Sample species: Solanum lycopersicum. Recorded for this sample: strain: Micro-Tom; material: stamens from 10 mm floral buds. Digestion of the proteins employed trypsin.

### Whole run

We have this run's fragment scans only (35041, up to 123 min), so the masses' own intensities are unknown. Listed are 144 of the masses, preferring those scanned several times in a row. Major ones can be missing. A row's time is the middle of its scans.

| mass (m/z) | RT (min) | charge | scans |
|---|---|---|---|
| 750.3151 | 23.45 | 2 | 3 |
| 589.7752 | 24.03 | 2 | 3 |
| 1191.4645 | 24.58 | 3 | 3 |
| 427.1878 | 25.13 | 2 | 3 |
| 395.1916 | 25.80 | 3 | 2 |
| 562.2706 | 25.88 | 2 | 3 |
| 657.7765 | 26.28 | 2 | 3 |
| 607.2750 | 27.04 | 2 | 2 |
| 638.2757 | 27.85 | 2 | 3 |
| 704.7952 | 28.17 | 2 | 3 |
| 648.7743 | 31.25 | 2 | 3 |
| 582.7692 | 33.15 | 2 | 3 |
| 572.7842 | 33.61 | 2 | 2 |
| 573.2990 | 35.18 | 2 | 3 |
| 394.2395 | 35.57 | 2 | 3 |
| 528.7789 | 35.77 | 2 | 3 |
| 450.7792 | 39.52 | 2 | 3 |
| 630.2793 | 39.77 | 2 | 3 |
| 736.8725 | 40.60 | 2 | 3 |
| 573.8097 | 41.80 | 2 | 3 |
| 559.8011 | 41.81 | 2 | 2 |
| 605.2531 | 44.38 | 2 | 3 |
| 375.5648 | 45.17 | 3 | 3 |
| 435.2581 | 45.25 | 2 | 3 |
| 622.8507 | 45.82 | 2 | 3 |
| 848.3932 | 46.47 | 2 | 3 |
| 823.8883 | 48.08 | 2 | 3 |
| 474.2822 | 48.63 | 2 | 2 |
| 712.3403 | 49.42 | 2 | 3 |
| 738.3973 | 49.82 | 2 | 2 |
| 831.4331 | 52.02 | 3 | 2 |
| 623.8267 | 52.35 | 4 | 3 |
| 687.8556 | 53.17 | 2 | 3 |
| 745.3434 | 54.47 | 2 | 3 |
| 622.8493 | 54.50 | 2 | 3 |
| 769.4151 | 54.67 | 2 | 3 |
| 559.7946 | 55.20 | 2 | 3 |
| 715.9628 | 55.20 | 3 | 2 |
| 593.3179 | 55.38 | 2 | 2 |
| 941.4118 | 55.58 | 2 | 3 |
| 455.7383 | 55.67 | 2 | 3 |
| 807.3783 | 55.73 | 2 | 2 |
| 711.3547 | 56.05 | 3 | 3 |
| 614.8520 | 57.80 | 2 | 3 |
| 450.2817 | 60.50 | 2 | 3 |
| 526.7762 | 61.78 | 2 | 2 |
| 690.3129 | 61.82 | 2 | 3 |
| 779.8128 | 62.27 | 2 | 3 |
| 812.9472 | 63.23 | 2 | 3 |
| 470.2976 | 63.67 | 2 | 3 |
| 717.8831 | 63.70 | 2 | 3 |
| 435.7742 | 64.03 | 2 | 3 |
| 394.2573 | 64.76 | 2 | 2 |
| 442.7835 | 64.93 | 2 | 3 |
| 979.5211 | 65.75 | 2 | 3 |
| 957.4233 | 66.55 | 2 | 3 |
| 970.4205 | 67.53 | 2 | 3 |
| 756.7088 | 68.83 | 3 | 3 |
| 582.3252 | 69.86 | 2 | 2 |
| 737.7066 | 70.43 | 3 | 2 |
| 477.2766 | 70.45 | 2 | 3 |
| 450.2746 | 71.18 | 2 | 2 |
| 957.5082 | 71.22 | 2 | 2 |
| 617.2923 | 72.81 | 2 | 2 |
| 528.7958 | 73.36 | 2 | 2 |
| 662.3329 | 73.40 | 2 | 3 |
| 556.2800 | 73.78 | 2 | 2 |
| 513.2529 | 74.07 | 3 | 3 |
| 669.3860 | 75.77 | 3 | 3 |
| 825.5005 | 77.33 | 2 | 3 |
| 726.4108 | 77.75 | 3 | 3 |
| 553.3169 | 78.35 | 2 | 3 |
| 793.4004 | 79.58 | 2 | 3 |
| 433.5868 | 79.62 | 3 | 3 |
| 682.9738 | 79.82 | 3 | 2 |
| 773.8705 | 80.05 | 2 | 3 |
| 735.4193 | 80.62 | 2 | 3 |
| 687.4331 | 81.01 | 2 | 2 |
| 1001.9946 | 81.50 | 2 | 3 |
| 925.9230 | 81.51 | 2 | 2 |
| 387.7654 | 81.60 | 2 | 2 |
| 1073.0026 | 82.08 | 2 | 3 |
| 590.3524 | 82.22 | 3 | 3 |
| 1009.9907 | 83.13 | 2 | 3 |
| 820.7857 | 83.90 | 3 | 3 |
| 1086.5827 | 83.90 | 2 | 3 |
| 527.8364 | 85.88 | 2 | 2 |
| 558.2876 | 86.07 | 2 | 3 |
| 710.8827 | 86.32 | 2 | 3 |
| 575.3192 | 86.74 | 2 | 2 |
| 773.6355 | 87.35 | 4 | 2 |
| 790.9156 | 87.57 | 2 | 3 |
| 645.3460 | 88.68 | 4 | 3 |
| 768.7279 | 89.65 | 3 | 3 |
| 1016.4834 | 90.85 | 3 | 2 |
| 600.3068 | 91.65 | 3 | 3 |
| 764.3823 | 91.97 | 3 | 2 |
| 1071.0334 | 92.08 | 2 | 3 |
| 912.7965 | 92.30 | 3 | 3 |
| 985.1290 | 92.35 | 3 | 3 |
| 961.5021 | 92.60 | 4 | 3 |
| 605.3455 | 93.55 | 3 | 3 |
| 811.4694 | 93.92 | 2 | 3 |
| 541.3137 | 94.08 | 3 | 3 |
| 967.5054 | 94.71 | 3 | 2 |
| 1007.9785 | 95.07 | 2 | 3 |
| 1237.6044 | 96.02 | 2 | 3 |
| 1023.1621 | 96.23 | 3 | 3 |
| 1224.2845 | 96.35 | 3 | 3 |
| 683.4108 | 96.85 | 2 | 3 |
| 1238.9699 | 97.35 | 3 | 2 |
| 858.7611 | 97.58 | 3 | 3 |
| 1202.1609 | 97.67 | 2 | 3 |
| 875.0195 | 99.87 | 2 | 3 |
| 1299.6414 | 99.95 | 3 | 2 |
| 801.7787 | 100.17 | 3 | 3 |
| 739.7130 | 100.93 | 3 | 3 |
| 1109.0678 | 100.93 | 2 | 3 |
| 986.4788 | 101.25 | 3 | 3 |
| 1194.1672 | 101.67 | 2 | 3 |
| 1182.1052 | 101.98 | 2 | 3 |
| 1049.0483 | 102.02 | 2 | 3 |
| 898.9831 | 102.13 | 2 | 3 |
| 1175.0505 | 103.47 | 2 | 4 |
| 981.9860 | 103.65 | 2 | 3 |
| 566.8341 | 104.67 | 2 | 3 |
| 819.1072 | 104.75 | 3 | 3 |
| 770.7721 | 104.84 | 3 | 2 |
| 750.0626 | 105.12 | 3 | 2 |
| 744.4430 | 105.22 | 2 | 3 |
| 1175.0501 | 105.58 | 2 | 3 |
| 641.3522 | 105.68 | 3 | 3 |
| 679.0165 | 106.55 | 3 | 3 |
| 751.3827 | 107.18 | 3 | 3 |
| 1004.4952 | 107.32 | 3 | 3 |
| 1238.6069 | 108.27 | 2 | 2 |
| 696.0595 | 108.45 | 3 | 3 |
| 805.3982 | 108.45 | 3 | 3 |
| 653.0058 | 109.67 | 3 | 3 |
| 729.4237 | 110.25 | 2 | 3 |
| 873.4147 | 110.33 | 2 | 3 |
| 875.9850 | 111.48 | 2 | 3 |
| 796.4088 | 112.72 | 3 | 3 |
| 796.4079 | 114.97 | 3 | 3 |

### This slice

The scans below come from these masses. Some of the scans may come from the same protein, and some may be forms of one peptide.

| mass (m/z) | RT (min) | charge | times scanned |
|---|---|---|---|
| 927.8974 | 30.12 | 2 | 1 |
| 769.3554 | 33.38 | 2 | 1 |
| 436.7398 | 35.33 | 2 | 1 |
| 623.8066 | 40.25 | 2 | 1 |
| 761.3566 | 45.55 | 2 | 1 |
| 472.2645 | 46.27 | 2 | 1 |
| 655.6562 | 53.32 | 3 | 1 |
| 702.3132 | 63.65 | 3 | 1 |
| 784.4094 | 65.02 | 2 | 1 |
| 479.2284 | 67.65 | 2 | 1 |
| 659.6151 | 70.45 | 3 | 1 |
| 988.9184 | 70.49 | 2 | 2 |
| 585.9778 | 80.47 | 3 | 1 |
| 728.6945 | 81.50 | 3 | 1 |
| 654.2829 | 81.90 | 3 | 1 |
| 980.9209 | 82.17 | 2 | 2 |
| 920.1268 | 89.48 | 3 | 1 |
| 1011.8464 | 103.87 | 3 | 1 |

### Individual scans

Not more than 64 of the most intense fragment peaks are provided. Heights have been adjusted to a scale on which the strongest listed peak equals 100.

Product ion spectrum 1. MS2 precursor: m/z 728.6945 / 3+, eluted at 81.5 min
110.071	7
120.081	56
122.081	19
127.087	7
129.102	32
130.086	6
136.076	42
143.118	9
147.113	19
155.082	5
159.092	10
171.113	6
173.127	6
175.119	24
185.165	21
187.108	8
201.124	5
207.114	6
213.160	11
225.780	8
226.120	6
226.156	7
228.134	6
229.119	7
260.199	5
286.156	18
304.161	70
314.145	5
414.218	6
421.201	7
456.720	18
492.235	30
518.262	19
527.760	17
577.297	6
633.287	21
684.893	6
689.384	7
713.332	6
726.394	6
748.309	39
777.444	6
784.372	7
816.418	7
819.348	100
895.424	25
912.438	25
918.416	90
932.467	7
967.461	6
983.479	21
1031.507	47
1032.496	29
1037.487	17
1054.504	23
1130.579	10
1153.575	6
Proposed peptide: VWNAQNAGAAAVLVADDVDER
Chance of being right: 0.99
Other contenders: none in contention
From: EGF-like domain-containing protein (A0A3Q7ERU3)
Annotated peaks: [(819.348, "y7"), (918.416, "y8"), (304.161, "y2"), (1031.507, "y9"), (748.309, "y6"), (912.438, "b9"), (175.119, "y1"), (1054.504, "b11"), (633.287, "y5"), (983.479, "b10"), (185.165, "internal VL-CO"), (518.262, "y4"), (286.156, "b2"), (1037.487, "b11-NH3"), (213.160, "internal VL"), (1130.579, "y10"), (159.092, "imm W"), (143.118, "internal AV-CO"), (784.372, "b7"), (1153.575, "b12"), (171.113, "internal AV"), (713.332, "b6"), (314.145, "internal NAQ")]

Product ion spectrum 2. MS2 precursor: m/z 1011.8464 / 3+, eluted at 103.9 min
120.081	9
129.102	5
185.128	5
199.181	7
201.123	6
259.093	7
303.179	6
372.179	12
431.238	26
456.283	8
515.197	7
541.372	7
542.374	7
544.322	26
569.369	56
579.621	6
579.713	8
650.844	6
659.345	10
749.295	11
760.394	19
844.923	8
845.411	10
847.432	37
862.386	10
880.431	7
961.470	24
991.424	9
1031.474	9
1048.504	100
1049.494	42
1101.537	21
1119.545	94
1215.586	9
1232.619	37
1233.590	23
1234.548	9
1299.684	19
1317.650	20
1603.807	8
Proposed peptide: KVDILPEC(cam)QSFIEELLASNSTDLQQR
Chance of being right: 0.99
Other contenders: none in contention
From: Clathrin/coatomer adaptor adaptin-like N-terminal domain-containing protein (A0A3Q7HT18)
Annotated peaks: [(1048.504, "y9"), (1119.545, "y10"), (569.369, "b5"), (1232.619, "y11"), (847.432, "y7"), (544.322, "y4"), (431.238, "y3"), (961.470, "y8"), (1101.537, "y10-H2O"), (1317.650, "b11"), (760.394, "y6"), (372.179, "internal IEE"), (749.295, "internal PEC(cam)QSF"), (659.345, "y5"), (1031.474, "y9-NH3"), (1215.586, "y11-NH3"), (120.081, "imm F"), (1603.807, "y14"), (844.923, "b14 2+"), (456.283, "b4"), (515.197, "internal PEC(cam)Q"), (541.372, "a5"), (259.093, "internal EE"), (303.179, "y2"), (185.128, "internal LA")]

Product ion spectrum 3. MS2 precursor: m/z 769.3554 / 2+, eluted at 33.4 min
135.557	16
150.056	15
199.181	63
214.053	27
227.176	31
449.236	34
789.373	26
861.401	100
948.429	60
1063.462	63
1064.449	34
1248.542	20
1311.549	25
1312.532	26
Proposed peptide: LITM(ox)DSPEADGSSAK
Chance of being right: 0.90
Other contenders: none in contention
From: EGF-like domain-containing protein (A0A3Q7ERU3)
Annotated peaks: [(861.401, "y9"), (199.181, "a2"), (1063.462, "y11"), (948.429, "y10"), (449.236, "y5"), (227.176, "b2"), (1311.549, "y13")]

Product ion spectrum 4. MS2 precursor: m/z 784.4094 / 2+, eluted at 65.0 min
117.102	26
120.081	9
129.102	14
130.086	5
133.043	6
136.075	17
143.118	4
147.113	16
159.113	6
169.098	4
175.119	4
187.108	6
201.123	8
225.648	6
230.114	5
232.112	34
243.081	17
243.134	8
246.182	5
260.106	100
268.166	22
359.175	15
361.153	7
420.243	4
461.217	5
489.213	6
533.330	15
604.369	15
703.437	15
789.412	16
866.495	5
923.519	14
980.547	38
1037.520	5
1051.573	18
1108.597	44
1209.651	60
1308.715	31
Proposed peptide: VC(cam)VTGGAGYIGSSLVK
Chance of being right: 0.98
Other contenders: none in contention
From: NAD-dependent epimerase/dehydratase domain-containing protein (K4CYD0)
Annotated peaks: [(260.106, "b2"), (1209.651, "y13"), (1108.597, "y12"), (232.112, "a2"), (1308.715, "y14"), (1051.573, "y11"), (136.075, "imm Y"), (147.113, "y1"), (359.175, "b3"), (533.330, "y5"), (703.437, "y7"), (129.102, "y1-H2O"), (923.519, "y9"), (201.123, "internal VT"), (361.153, "internal C(cam)VT"), (133.043, "imm C(cam)"), (866.495, "y8"), (130.086, "y1-NH3"), (246.182, "y2")]

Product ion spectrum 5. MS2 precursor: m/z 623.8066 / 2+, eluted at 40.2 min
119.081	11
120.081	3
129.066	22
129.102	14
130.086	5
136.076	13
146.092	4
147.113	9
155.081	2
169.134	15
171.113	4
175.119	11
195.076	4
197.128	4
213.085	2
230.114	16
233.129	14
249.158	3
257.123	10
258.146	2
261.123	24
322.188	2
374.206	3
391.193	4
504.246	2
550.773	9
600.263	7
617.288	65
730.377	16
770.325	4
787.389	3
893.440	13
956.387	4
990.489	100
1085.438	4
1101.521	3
Proposed peptide: GAQPYIPESER
Chance of being right: 0.99
Other contenders: none in contention
From: Clathrin/coatomer adaptor adaptin-like N-terminal domain-containing protein (A0A3Q7HT18)
Annotated peaks: [(990.489, "y8"), (617.288, "y5"), (261.123, "internal PY"), (129.066, "b2"), (730.377, "y6"), (233.129, "internal PY-CO"), (136.076, "imm Y"), (893.440, "y7"), (175.119, "y1"), (257.123, "b3"), (550.773, "y9-H2O 2+"), (600.263, "y5-NH3"), (391.193, "y3"), (374.206, "internal PYI"), (1101.521, "y9-NH3")]

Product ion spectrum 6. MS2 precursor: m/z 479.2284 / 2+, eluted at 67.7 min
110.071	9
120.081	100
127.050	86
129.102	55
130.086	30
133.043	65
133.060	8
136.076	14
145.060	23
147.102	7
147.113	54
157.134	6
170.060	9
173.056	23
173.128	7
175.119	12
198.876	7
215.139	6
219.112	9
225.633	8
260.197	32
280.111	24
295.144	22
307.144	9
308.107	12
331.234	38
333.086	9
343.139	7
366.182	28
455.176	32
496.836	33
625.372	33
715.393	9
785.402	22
Proposed peptide: GDC(cam)FFALK
Chance of being right: 0.99
Other contenders: none in contention
From: EGF-like domain-containing protein (A0A3Q7ERU3)
Annotated peaks: [(120.081, "imm F"), (133.043, "imm C(cam)"), (129.102, "y1-H2O"), (147.113, "y1"), (331.234, "y3"), (625.372, "y5"), (455.176, "internal C(cam)FF"), (260.197, "y2"), (130.086, "y1-NH3"), (366.182, "internal FFA"), (280.111, "internal C(cam)F-CO"), (145.060, "a2"), (173.056, "b2"), (785.402, "y6"), (295.144, "internal FF"), (308.107, "internal C(cam)F"), (333.086, "b3"), (219.112, "internal FA")]

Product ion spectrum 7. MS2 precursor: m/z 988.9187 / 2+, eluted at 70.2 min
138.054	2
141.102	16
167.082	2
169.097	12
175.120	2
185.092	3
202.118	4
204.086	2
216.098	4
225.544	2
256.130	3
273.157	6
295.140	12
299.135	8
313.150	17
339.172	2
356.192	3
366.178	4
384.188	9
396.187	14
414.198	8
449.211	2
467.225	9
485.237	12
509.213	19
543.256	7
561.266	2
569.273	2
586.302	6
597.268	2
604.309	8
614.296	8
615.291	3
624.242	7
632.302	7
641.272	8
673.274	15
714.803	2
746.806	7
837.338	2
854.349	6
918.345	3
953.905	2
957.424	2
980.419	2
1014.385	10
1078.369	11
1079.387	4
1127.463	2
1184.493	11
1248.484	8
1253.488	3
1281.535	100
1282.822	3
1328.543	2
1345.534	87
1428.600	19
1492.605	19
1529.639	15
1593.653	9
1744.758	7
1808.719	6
Proposed peptide: APSQTFPGLC(cam)FM(ox)DSSC(cam)R
Chance of being right: 0.99
Other contenders: none in contention
From: Flower-specific gamma-thionin-like protein/acidic protein (TPP3, Q40128)
Annotated peaks: [(1281.535, "y11-CH4SO"), (1345.534, "y11"), (1428.600, "y12-CH4SO"), (1492.605, "y12"), (509.213, "y4"), (313.150, "internal PSQ"), (141.102, "a2"), (673.274, "y11 2+"), (169.097, "b2"), (485.237, "b5"), (295.140, "internal PSQ-H2O"), (1078.369, "y8"), (1014.385, "y8-CH4SO"), (467.225, "b5-H2O"), (1593.653, "y13"), (384.188, "b4"), (614.296, "b6-H2O"), (641.272, "y11-CH4SO 2+"), (1248.484, "y10"), (604.309, "a6"), (414.198, "internal PSQT"), (746.806, "y12 2+"), (632.302, "b6"), (624.242, "y5"), (854.349, "y7-CH4SO"), (366.178, "b4-H2O"), (216.098, "internal SQ"), (256.130, "b3"), (918.345, "y7"), (185.092, "internal PS"), (356.192, "a4"), (1127.463, "y9-CH4SO"), (167.082, "internal PS-H2O"), (175.120, "y1"), (714.803, "y12-CH4SO 2+"), (561.266, "internal PSQTF")]

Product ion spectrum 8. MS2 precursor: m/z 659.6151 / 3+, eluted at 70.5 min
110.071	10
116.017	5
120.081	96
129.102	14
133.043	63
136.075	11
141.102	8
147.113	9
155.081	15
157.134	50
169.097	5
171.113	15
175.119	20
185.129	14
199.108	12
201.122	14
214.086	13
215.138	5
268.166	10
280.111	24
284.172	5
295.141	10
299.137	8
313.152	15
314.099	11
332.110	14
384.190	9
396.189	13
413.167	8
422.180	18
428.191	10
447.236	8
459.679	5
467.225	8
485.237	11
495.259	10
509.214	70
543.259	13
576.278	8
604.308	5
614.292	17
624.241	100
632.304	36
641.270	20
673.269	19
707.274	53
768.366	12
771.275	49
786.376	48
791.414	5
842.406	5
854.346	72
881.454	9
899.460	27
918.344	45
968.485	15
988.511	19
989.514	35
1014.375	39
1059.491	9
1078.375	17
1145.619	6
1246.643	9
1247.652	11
The same neutral mass as scan 7, in a different charge state and at about the same time. The peaks in common include scan 7's b5, b6, y1, y4, y5, y7, y8 and y11 2+.
Proposed peptide: APSQTFPGLC(cam)FM(ox)DSSC(cam)R
Chance of being right: 0.99
Other contenders: none in contention
From: Flower-specific gamma-thionin-like protein/acidic protein (TPP3, Q40128)
Annotated peaks: [(624.241, "y5"), (120.081, "imm F"), (854.346, "y7-CH4SO"), (509.214, "y4"), (133.043, "imm C(cam)"), (707.274, "y6-CH4SO"), (771.275, "y6"), (786.376, "b8"), (918.344, "y7"), (1014.375, "y8-CH4SO"), (632.304, "b6"), (899.460, "b9"), (175.119, "y1"), (641.270, "y11-CH4SO 2+"), (673.269, "y11 2+"), (422.180, "y3"), (1078.375, "y8"), (614.292, "b6-H2O"), (313.152, "internal PSQ"), (155.081, "internal PG"), (171.113, "internal GL"), (768.366, "b8-H2O"), (485.237, "b5"), (295.141, "internal PSQ-H2O"), (268.166, "internal PGL"), (881.454, "b9-H2O"), (384.190, "b4"), (1059.491, "b10"), (467.225, "b5-H2O"), (141.102, "a2"), (459.679, "y7 2+"), (604.308, "a6"), (169.097, "b2")]

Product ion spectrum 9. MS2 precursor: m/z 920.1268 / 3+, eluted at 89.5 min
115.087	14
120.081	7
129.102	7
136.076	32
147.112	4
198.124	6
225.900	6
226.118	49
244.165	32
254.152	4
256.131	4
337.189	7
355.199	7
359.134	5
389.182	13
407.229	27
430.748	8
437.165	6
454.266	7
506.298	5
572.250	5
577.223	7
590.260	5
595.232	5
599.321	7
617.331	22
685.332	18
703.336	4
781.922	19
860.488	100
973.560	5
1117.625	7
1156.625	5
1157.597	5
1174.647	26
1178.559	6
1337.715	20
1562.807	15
Proposed peptide: GTYDSAIGNFGIPQYGGSIPGTVVYPK
Chance of being right: 0.90
Other contenders: none in contention
From: EGF-like domain-containing protein (A0A3Q7ERU3)
Annotated peaks: [(860.488, "y8"), (226.118, "internal PQ"), (136.076, "imm Y"), (244.165, "y2"), (407.229, "y3"), (1174.647, "y12"), (617.331, "internal PGTVVY"), (1337.715, "y13"), (781.922, "y15 2+"), (1562.807, "y15"), (389.182, "internal PQY"), (430.748, "y8 2+"), (355.199, "internal GSIP"), (454.266, "internal PGTVV"), (1117.625, "y11"), (129.102, "y1-H2O"), (120.081, "imm F"), (577.223, "b6-H2O"), (1178.559, "b12-H2O"), (437.165, "b4"), (198.124, "internal PQ-CO"), (595.232, "b6"), (590.260, "internal PQYGGS"), (1156.625, "y12-H2O"), (506.298, "y4"), (147.112, "y1"), (256.131, "internal PGT")]

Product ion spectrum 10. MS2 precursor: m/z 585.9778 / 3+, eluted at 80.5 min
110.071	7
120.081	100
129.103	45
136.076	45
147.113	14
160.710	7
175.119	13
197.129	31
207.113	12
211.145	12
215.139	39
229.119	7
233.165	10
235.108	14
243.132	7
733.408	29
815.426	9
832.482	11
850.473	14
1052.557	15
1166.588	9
Proposed peptide: ELSFLNGYVEESLKK
Chance of being right: 0.90
Other contenders: none in contention
From: Clathrin/coatomer adaptor adaptin-like N-terminal domain-containing protein (A0A3Q7HT18)
Annotated peaks: [(120.081, "imm F"), (129.103, "y1-H2O"), (136.076, "imm Y"), (215.139, "a2"), (733.408, "y6"), (1052.557, "y9"), (147.113, "y1"), (235.108, "internal SF"), (207.113, "internal SF-CO"), (832.482, "y7"), (1166.588, "y10"), (229.119, "internal VE"), (243.132, "b2")]

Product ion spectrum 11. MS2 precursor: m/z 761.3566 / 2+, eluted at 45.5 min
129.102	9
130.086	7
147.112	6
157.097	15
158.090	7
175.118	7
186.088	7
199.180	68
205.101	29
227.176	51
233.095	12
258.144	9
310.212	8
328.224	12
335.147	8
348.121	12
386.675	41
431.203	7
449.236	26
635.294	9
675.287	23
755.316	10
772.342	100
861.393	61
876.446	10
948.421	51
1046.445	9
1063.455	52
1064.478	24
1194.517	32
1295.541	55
Relative to scan 3, the neutral mass is about 16.00 Da lighter. Recurring here: scan 3's b2, y5, y9, y10 and y11. Moved by the same mass: scan 3's y13 to 1295.541.
Proposed peptide: LITMDSPEADGSSAK
Chance of being right: 0.99
Other contenders: none in contention
From: EGF-like domain-containing protein (A0A3Q7ERU3)
Annotated peaks: [(199.180, "a2"), (861.393, "y9"), (1295.541, "y13"), (1063.455, "y11"), (227.176, "b2"), (948.421, "y10"), (205.101, "internal TM-CO"), (449.236, "y5"), (328.224, "b3"), (233.095, "internal TM"), (348.121, "internal TMD"), (1046.445, "y11-NH3"), (129.102, "y1-H2O"), (635.294, "y7"), (310.212, "b3-H2O"), (431.203, "y9 2+"), (130.086, "y1-NH3"), (147.112, "y1")]

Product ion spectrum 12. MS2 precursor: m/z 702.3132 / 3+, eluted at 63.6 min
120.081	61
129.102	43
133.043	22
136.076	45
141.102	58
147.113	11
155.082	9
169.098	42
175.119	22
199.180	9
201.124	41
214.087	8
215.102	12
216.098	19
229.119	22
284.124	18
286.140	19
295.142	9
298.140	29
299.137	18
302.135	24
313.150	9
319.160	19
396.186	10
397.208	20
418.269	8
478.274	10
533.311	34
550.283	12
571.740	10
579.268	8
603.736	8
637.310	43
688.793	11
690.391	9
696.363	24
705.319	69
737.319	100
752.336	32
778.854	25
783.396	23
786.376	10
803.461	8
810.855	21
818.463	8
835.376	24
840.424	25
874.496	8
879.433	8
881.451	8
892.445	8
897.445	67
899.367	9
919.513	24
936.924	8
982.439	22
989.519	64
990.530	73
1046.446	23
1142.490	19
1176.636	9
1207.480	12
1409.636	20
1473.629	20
Relative to scan 8, the neutral mass is about 128.09 Da heavier. Recurring here: that scan's b2 and b8. Shifted by that mass: scan 8's y3 to 550.283 (y4 here), y4 to 637.310 (y5 here), y5 to 752.336 (y6 here), y6 to 899.367 (y7 here), y7 to 1046.446 (y8 here).
Proposed peptide: APSQTFPGLC(cam)FM(ox)DSSC(cam)RK
Chance of being right: 0.99
Other contenders: none in contention
From: Flower-specific gamma-thionin-like protein/acidic protein (TPP3, Q40128)
Annotated peaks: [(737.319, "y12 2+"), (705.319, "y12-CH4SO 2+"), (120.081, "imm F"), (141.102, "a2"), (129.102, "y1-H2O"), (637.310, "y5"), (169.098, "b2"), (752.336, "y6"), (778.854, "y13-CH4SO 2+"), (835.376, "y7-CH4SO"), (1046.446, "y8"), (133.043, "imm C(cam)"), (982.439, "y8-CH4SO"), (810.855, "y13 2+"), (1409.636, "y12-CH4SO"), (1473.629, "y12"), (319.160, "y5 2+"), (550.283, "y4"), (147.113, "y1"), (688.793, "y11 2+"), (786.376, "b8"), (571.740, "y9-CH4SO 2+"), (899.367, "y7"), (295.142, "internal PSQ-H2O"), (313.150, "internal PSQ"), (881.451, "b9-H2O"), (603.736, "y9 2+")]

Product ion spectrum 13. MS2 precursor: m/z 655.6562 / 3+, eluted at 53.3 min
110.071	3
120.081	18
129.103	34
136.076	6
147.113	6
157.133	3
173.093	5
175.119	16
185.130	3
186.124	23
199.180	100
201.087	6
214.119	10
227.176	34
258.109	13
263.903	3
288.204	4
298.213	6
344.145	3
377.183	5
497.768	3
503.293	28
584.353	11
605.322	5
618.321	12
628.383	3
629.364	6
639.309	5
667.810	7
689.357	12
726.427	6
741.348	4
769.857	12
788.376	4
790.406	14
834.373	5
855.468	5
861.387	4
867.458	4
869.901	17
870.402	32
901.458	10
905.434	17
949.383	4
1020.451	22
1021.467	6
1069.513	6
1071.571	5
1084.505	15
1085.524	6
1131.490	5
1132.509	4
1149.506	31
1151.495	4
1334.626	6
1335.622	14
Proposed peptide: LIAEGFGKEDDTADSQLR
Chance of being right: 0.99
Other contenders: none in contention
From: Clathrin/coatomer adaptor adaptin-like N-terminal domain-containing protein (A0A3Q7HT18)
Annotated peaks: [(199.180, "a2"), (227.176, "b2"), (870.402, "y16 2+ isotope"), (1149.506, "y10"), (503.293, "y4"), (186.124, "internal GK"), (1020.451, "y9"), (120.081, "imm F"), (905.434, "y8"), (869.901, "y16 2+"), (175.119, "y1"), (790.406, "y7"), (258.109, "internal AEG"), (769.857, "y14 2+"), (618.321, "y5"), (689.357, "y6"), (667.810, "y12 2+"), (201.087, "internal AE"), (1334.626, "y12"), (298.213, "b3"), (1131.490, "y10-H2O"), (834.373, "y15 2+"), (173.093, "internal TA"), (639.309, "y11 2+"), (861.387, "y16-NH3 2+"), (741.348, "y13 2+"), (288.204, "y2"), (185.130, "internal IA"), (157.133, "internal IA-CO")]

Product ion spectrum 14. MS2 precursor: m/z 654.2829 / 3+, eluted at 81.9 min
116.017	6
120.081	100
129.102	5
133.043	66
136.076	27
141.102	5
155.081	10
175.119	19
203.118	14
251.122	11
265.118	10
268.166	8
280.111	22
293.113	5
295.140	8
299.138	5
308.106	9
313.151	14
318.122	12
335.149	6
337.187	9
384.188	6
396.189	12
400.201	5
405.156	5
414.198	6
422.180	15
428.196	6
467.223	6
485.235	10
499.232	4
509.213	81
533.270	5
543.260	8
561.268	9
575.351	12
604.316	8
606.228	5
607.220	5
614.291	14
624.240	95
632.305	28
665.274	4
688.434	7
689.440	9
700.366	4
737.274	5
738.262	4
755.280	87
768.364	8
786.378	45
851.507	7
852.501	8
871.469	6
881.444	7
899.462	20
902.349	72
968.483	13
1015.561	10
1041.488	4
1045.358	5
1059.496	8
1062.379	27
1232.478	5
Relative to scan 7, this peptide measures about 16.00 Da lighter. The peaks in common include that scan's b4, b5, b6, y1, y4 and y5. Moved by the same mass, divided by the ion's charge: scan 7's y7 to 902.349, y8 to 1062.379, y10 to 1232.478, y11 2+ to 665.274.
Proposed peptide: APSQTFPGLC(cam)FMDSSC(cam)R
Chance of being right: 0.99
Other contenders: none in contention
From: Flower-specific gamma-thionin-like protein/acidic protein (TPP3, Q40128)
Annotated peaks: [(120.081, "imm F"), (624.240, "y5"), (755.280, "y6"), (509.213, "y4"), (902.349, "y7"), (133.043, "imm C(cam)"), (786.378, "b8"), (632.305, "b6"), (1062.379, "y8"), (280.111, "internal C(cam)F-CO"), (899.462, "b9"), (175.119, "y1"), (422.180, "y3"), (313.151, "internal PSQ"), (614.291, "b6-H2O"), (318.122, "y2-NH3"), (155.081, "internal PG"), (485.235, "b5"), (308.106, "internal C(cam)F"), (561.268, "internal PSQTF"), (295.140, "internal PSQ-H2O"), (1059.496, "b10"), (268.166, "internal PGL"), (768.364, "b8-H2O"), (881.444, "b9-H2O"), (335.149, "y2"), (428.196, "internal PGLC(cam)"), (384.188, "b4"), (871.469, "a9"), (414.198, "internal PSQT"), (467.223, "b5-H2O"), (737.274, "y6-H2O"), (1232.478, "y10"), (141.102, "a2"), (405.156, "y3-NH3"), (1045.358, "y8-NH3"), (606.228, "y5-H2O"), (665.274, "y11 2+"), (1041.488, "b10-H2O"), (738.262, "y6-NH3")]

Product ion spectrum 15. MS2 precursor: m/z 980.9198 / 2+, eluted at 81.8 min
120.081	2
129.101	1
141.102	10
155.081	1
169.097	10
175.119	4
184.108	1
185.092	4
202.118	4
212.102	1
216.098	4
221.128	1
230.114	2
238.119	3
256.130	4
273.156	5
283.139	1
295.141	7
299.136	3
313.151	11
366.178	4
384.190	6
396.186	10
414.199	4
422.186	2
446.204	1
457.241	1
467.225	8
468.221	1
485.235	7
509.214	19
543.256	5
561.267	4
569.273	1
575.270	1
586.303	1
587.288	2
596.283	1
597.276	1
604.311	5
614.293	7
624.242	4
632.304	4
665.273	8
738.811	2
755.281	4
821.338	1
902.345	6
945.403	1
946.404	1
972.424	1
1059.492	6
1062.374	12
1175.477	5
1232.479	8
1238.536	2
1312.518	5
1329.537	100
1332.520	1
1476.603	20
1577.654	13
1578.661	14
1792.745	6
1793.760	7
Same neutral mass as scan 14, in a different charge state and at about the same time. Recurring here: scan 14's y3, y4, y5, y6, y7, y8, y10 and y11 2+.
Proposed peptide: APSQTFPGLC(cam)FMDSSC(cam)R
Chance of being right: 0.99
Other contenders: none in contention
From: Flower-specific gamma-thionin-like protein/acidic protein (TPP3, Q40128)
Annotated peaks: [(1329.537, "y11"), (1476.603, "y12"), (509.214, "y4"), (1578.661, "y13 isotope"), (1577.654, "y13"), (1062.374, "y8"), (313.151, "internal PSQ"), (141.102, "a2"), (169.097, "b2"), (1232.479, "y10"), (467.225, "b5-H2O"), (665.273, "y11 2+"), (485.235, "b5"), (1793.760, "y15 isotope"), (295.141, "internal PSQ-H2O"), (614.293, "b6-H2O"), (1059.492, "b10"), (902.345, "y7"), (384.190, "b4"), (1792.745, "y15"), (1312.518, "y11-NH3"), (604.311, "a6"), (561.267, "internal PSQTF"), (632.304, "b6"), (414.199, "internal PSQT"), (624.242, "y5"), (175.119, "y1"), (755.281, "y6"), (256.130, "b3"), (202.118, "internal QT-CO"), (185.092, "internal PS"), (216.098, "internal SQ"), (366.178, "b4-H2O"), (238.119, "b3-H2O"), (120.081, "imm F"), (422.186, "y3"), (738.811, "y12 2+"), (230.114, "internal QT"), (212.102, "internal QT-H2O"), (155.081, "internal PG"), (457.241, "a5"), (945.403, "y16 2+")]

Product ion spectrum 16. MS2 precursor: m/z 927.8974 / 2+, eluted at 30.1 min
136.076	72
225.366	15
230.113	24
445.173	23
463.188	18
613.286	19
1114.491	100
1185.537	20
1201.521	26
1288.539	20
Proposed peptide: QTYSSSSPSTTDSDTYK
Chance of being right: 0.90
Other contenders: none in contention
From: Clathrin/coatomer adaptor adaptin-like N-terminal domain-containing protein (A0A3Q7HT18)
Annotated peaks: [(1114.491, "y10"), (136.076, "imm Y"), (1201.521, "y11"), (230.113, "b2"), (1288.539, "y12"), (613.286, "y5"), (463.188, "b4-NH3")]

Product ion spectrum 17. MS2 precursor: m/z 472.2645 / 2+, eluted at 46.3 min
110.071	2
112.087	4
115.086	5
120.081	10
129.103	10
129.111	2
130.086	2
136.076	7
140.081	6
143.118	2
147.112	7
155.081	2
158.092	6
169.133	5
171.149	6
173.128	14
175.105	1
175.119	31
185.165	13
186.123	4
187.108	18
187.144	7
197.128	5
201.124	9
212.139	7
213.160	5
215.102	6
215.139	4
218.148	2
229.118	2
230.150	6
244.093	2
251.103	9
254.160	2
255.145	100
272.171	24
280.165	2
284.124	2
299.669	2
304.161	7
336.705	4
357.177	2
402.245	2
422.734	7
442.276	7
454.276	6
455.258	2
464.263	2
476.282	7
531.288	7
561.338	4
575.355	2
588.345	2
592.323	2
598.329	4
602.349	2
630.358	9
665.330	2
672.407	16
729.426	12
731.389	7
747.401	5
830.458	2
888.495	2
Proposed peptide: DVVVENLR
Chance of being right: 0.98
Other contenders: none in contention
From: EGF-like domain-containing protein (A0A3Q7ERU3)
Annotated peaks: [(175.119, "y1"), (187.108, "a2"), (729.426, "y6"), (630.358, "y5"), (531.288, "y4"), (158.092, "y1-NH3"), (215.102, "b2"), (112.087, "imm R-NH3"), (402.245, "y3")]

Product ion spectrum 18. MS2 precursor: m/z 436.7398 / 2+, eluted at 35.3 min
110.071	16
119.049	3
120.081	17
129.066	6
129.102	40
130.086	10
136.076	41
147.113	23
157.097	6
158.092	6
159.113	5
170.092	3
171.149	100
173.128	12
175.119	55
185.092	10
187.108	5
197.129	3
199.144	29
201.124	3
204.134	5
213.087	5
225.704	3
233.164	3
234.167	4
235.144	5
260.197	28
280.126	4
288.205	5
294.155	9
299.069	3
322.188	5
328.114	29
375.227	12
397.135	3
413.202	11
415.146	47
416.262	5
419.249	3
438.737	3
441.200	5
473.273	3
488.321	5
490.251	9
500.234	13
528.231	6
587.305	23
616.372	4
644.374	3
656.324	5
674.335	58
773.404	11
Proposed peptide: VVSPDDIK
Chance of being right: 0.99
Other contenders: none in contention
From: EGF-like domain-containing protein (A0A3Q7ERU3)
Annotated peaks: [(171.149, "a2"), (674.335, "y6"), (415.146, "internal SPDD"), (129.102, "y1-H2O"), (199.144, "b2"), (328.114, "internal PDD"), (260.197, "y2"), (587.305, "y5"), (147.113, "y1"), (375.227, "y3"), (773.404, "y7"), (130.086, "y1-NH3"), (185.092, "internal SP"), (294.155, "y5 2+"), (490.251, "y4"), (157.097, "internal SP-CO"), (159.113, "internal VS-CO"), (441.200, "internal PDDI"), (187.108, "internal VS"), (213.087, "internal PD"), (656.324, "y6-H2O")]

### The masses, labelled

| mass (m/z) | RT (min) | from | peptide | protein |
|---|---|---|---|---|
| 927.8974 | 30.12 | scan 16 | QTYSSSSPSTTDSDTYK | Clathrin/coatomer adaptor adaptin-like N-terminal domain-containing protein (A0A3Q7HT18) |
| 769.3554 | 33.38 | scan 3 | LITM(ox)DSPEADGSSAK | EGF-like domain-containing protein (A0A3Q7ERU3) |
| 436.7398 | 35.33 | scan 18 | VVSPDDIK | EGF-like domain-containing protein (A0A3Q7ERU3) |
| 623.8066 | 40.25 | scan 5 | GAQPYIPESER | Clathrin/coatomer adaptor adaptin-like N-terminal domain-containing protein (A0A3Q7HT18) |
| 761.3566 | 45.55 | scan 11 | LITMDSPEADGSSAK | EGF-like domain-containing protein (A0A3Q7ERU3) |
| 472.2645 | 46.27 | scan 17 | DVVVENLR | EGF-like domain-containing protein (A0A3Q7ERU3) |
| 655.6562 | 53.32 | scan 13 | LIAEGFGKEDDTADSQLR | Clathrin/coatomer adaptor adaptin-like N-terminal domain-containing protein (A0A3Q7HT18) |
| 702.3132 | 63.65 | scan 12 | APSQTFPGLC(cam)FM(ox)DSSC(cam)RK | TPP3 |
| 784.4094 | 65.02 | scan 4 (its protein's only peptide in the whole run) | VC(cam)VTGGAGYIGSSLVK | NAD-dependent epimerase/dehydratase domain-containing protein (K4CYD0) (rests on one peptide) |
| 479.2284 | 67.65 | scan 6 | GDC(cam)FFALK | EGF-like domain-containing protein (A0A3Q7ERU3) |
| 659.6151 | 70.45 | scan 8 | APSQTFPGLC(cam)FM(ox)DSSC(cam)R | TPP3 |
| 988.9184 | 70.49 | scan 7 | APSQTFPGLC(cam)FM(ox)DSSC(cam)R | TPP3 |
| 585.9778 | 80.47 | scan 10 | ELSFLNGYVEESLKK | Clathrin/coatomer adaptor adaptin-like N-terminal domain-containing protein (A0A3Q7HT18) |
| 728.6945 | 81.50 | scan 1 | VWNAQNAGAAAVLVADDVDER | EGF-like domain-containing protein (A0A3Q7ERU3) |
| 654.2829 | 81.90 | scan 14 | APSQTFPGLC(cam)FMDSSC(cam)R | TPP3 |
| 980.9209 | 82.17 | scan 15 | APSQTFPGLC(cam)FMDSSC(cam)R | TPP3 |
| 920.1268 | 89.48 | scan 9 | GTYDSAIGNFGIPQYGGSIPGTVVYPK | EGF-like domain-containing protein (A0A3Q7ERU3) |
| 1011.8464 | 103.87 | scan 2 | KVDILPEC(cam)QSFIEELLASNSTDLQQR | Clathrin/coatomer adaptor adaptin-like N-terminal domain-containing protein (A0A3Q7HT18) |

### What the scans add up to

- Scans 1, 3, 6, 9, 11, 17 and 18: 6 peptides of EGF-like domain-containing protein (A0A3Q7ERU3). These scans cover residues 37-71, 103-146 and 280-287 of its 715 residues.
- Scans 2, 5, 10, 13 and 16: 5 peptides of Clathrin/coatomer adaptor adaptin-like N-terminal domain-containing protein (A0A3Q7HT18). These scans cover residues 206-223, 304-329, 362-387 and 479-495 of its 724 residues.
- Scans 7, 8, 12, 14 and 15: 2 peptides of Flower-specific gamma-thionin-like protein/acidic protein (TPP3, Q40128). These scans cover residues 31-48 of its 105 residues.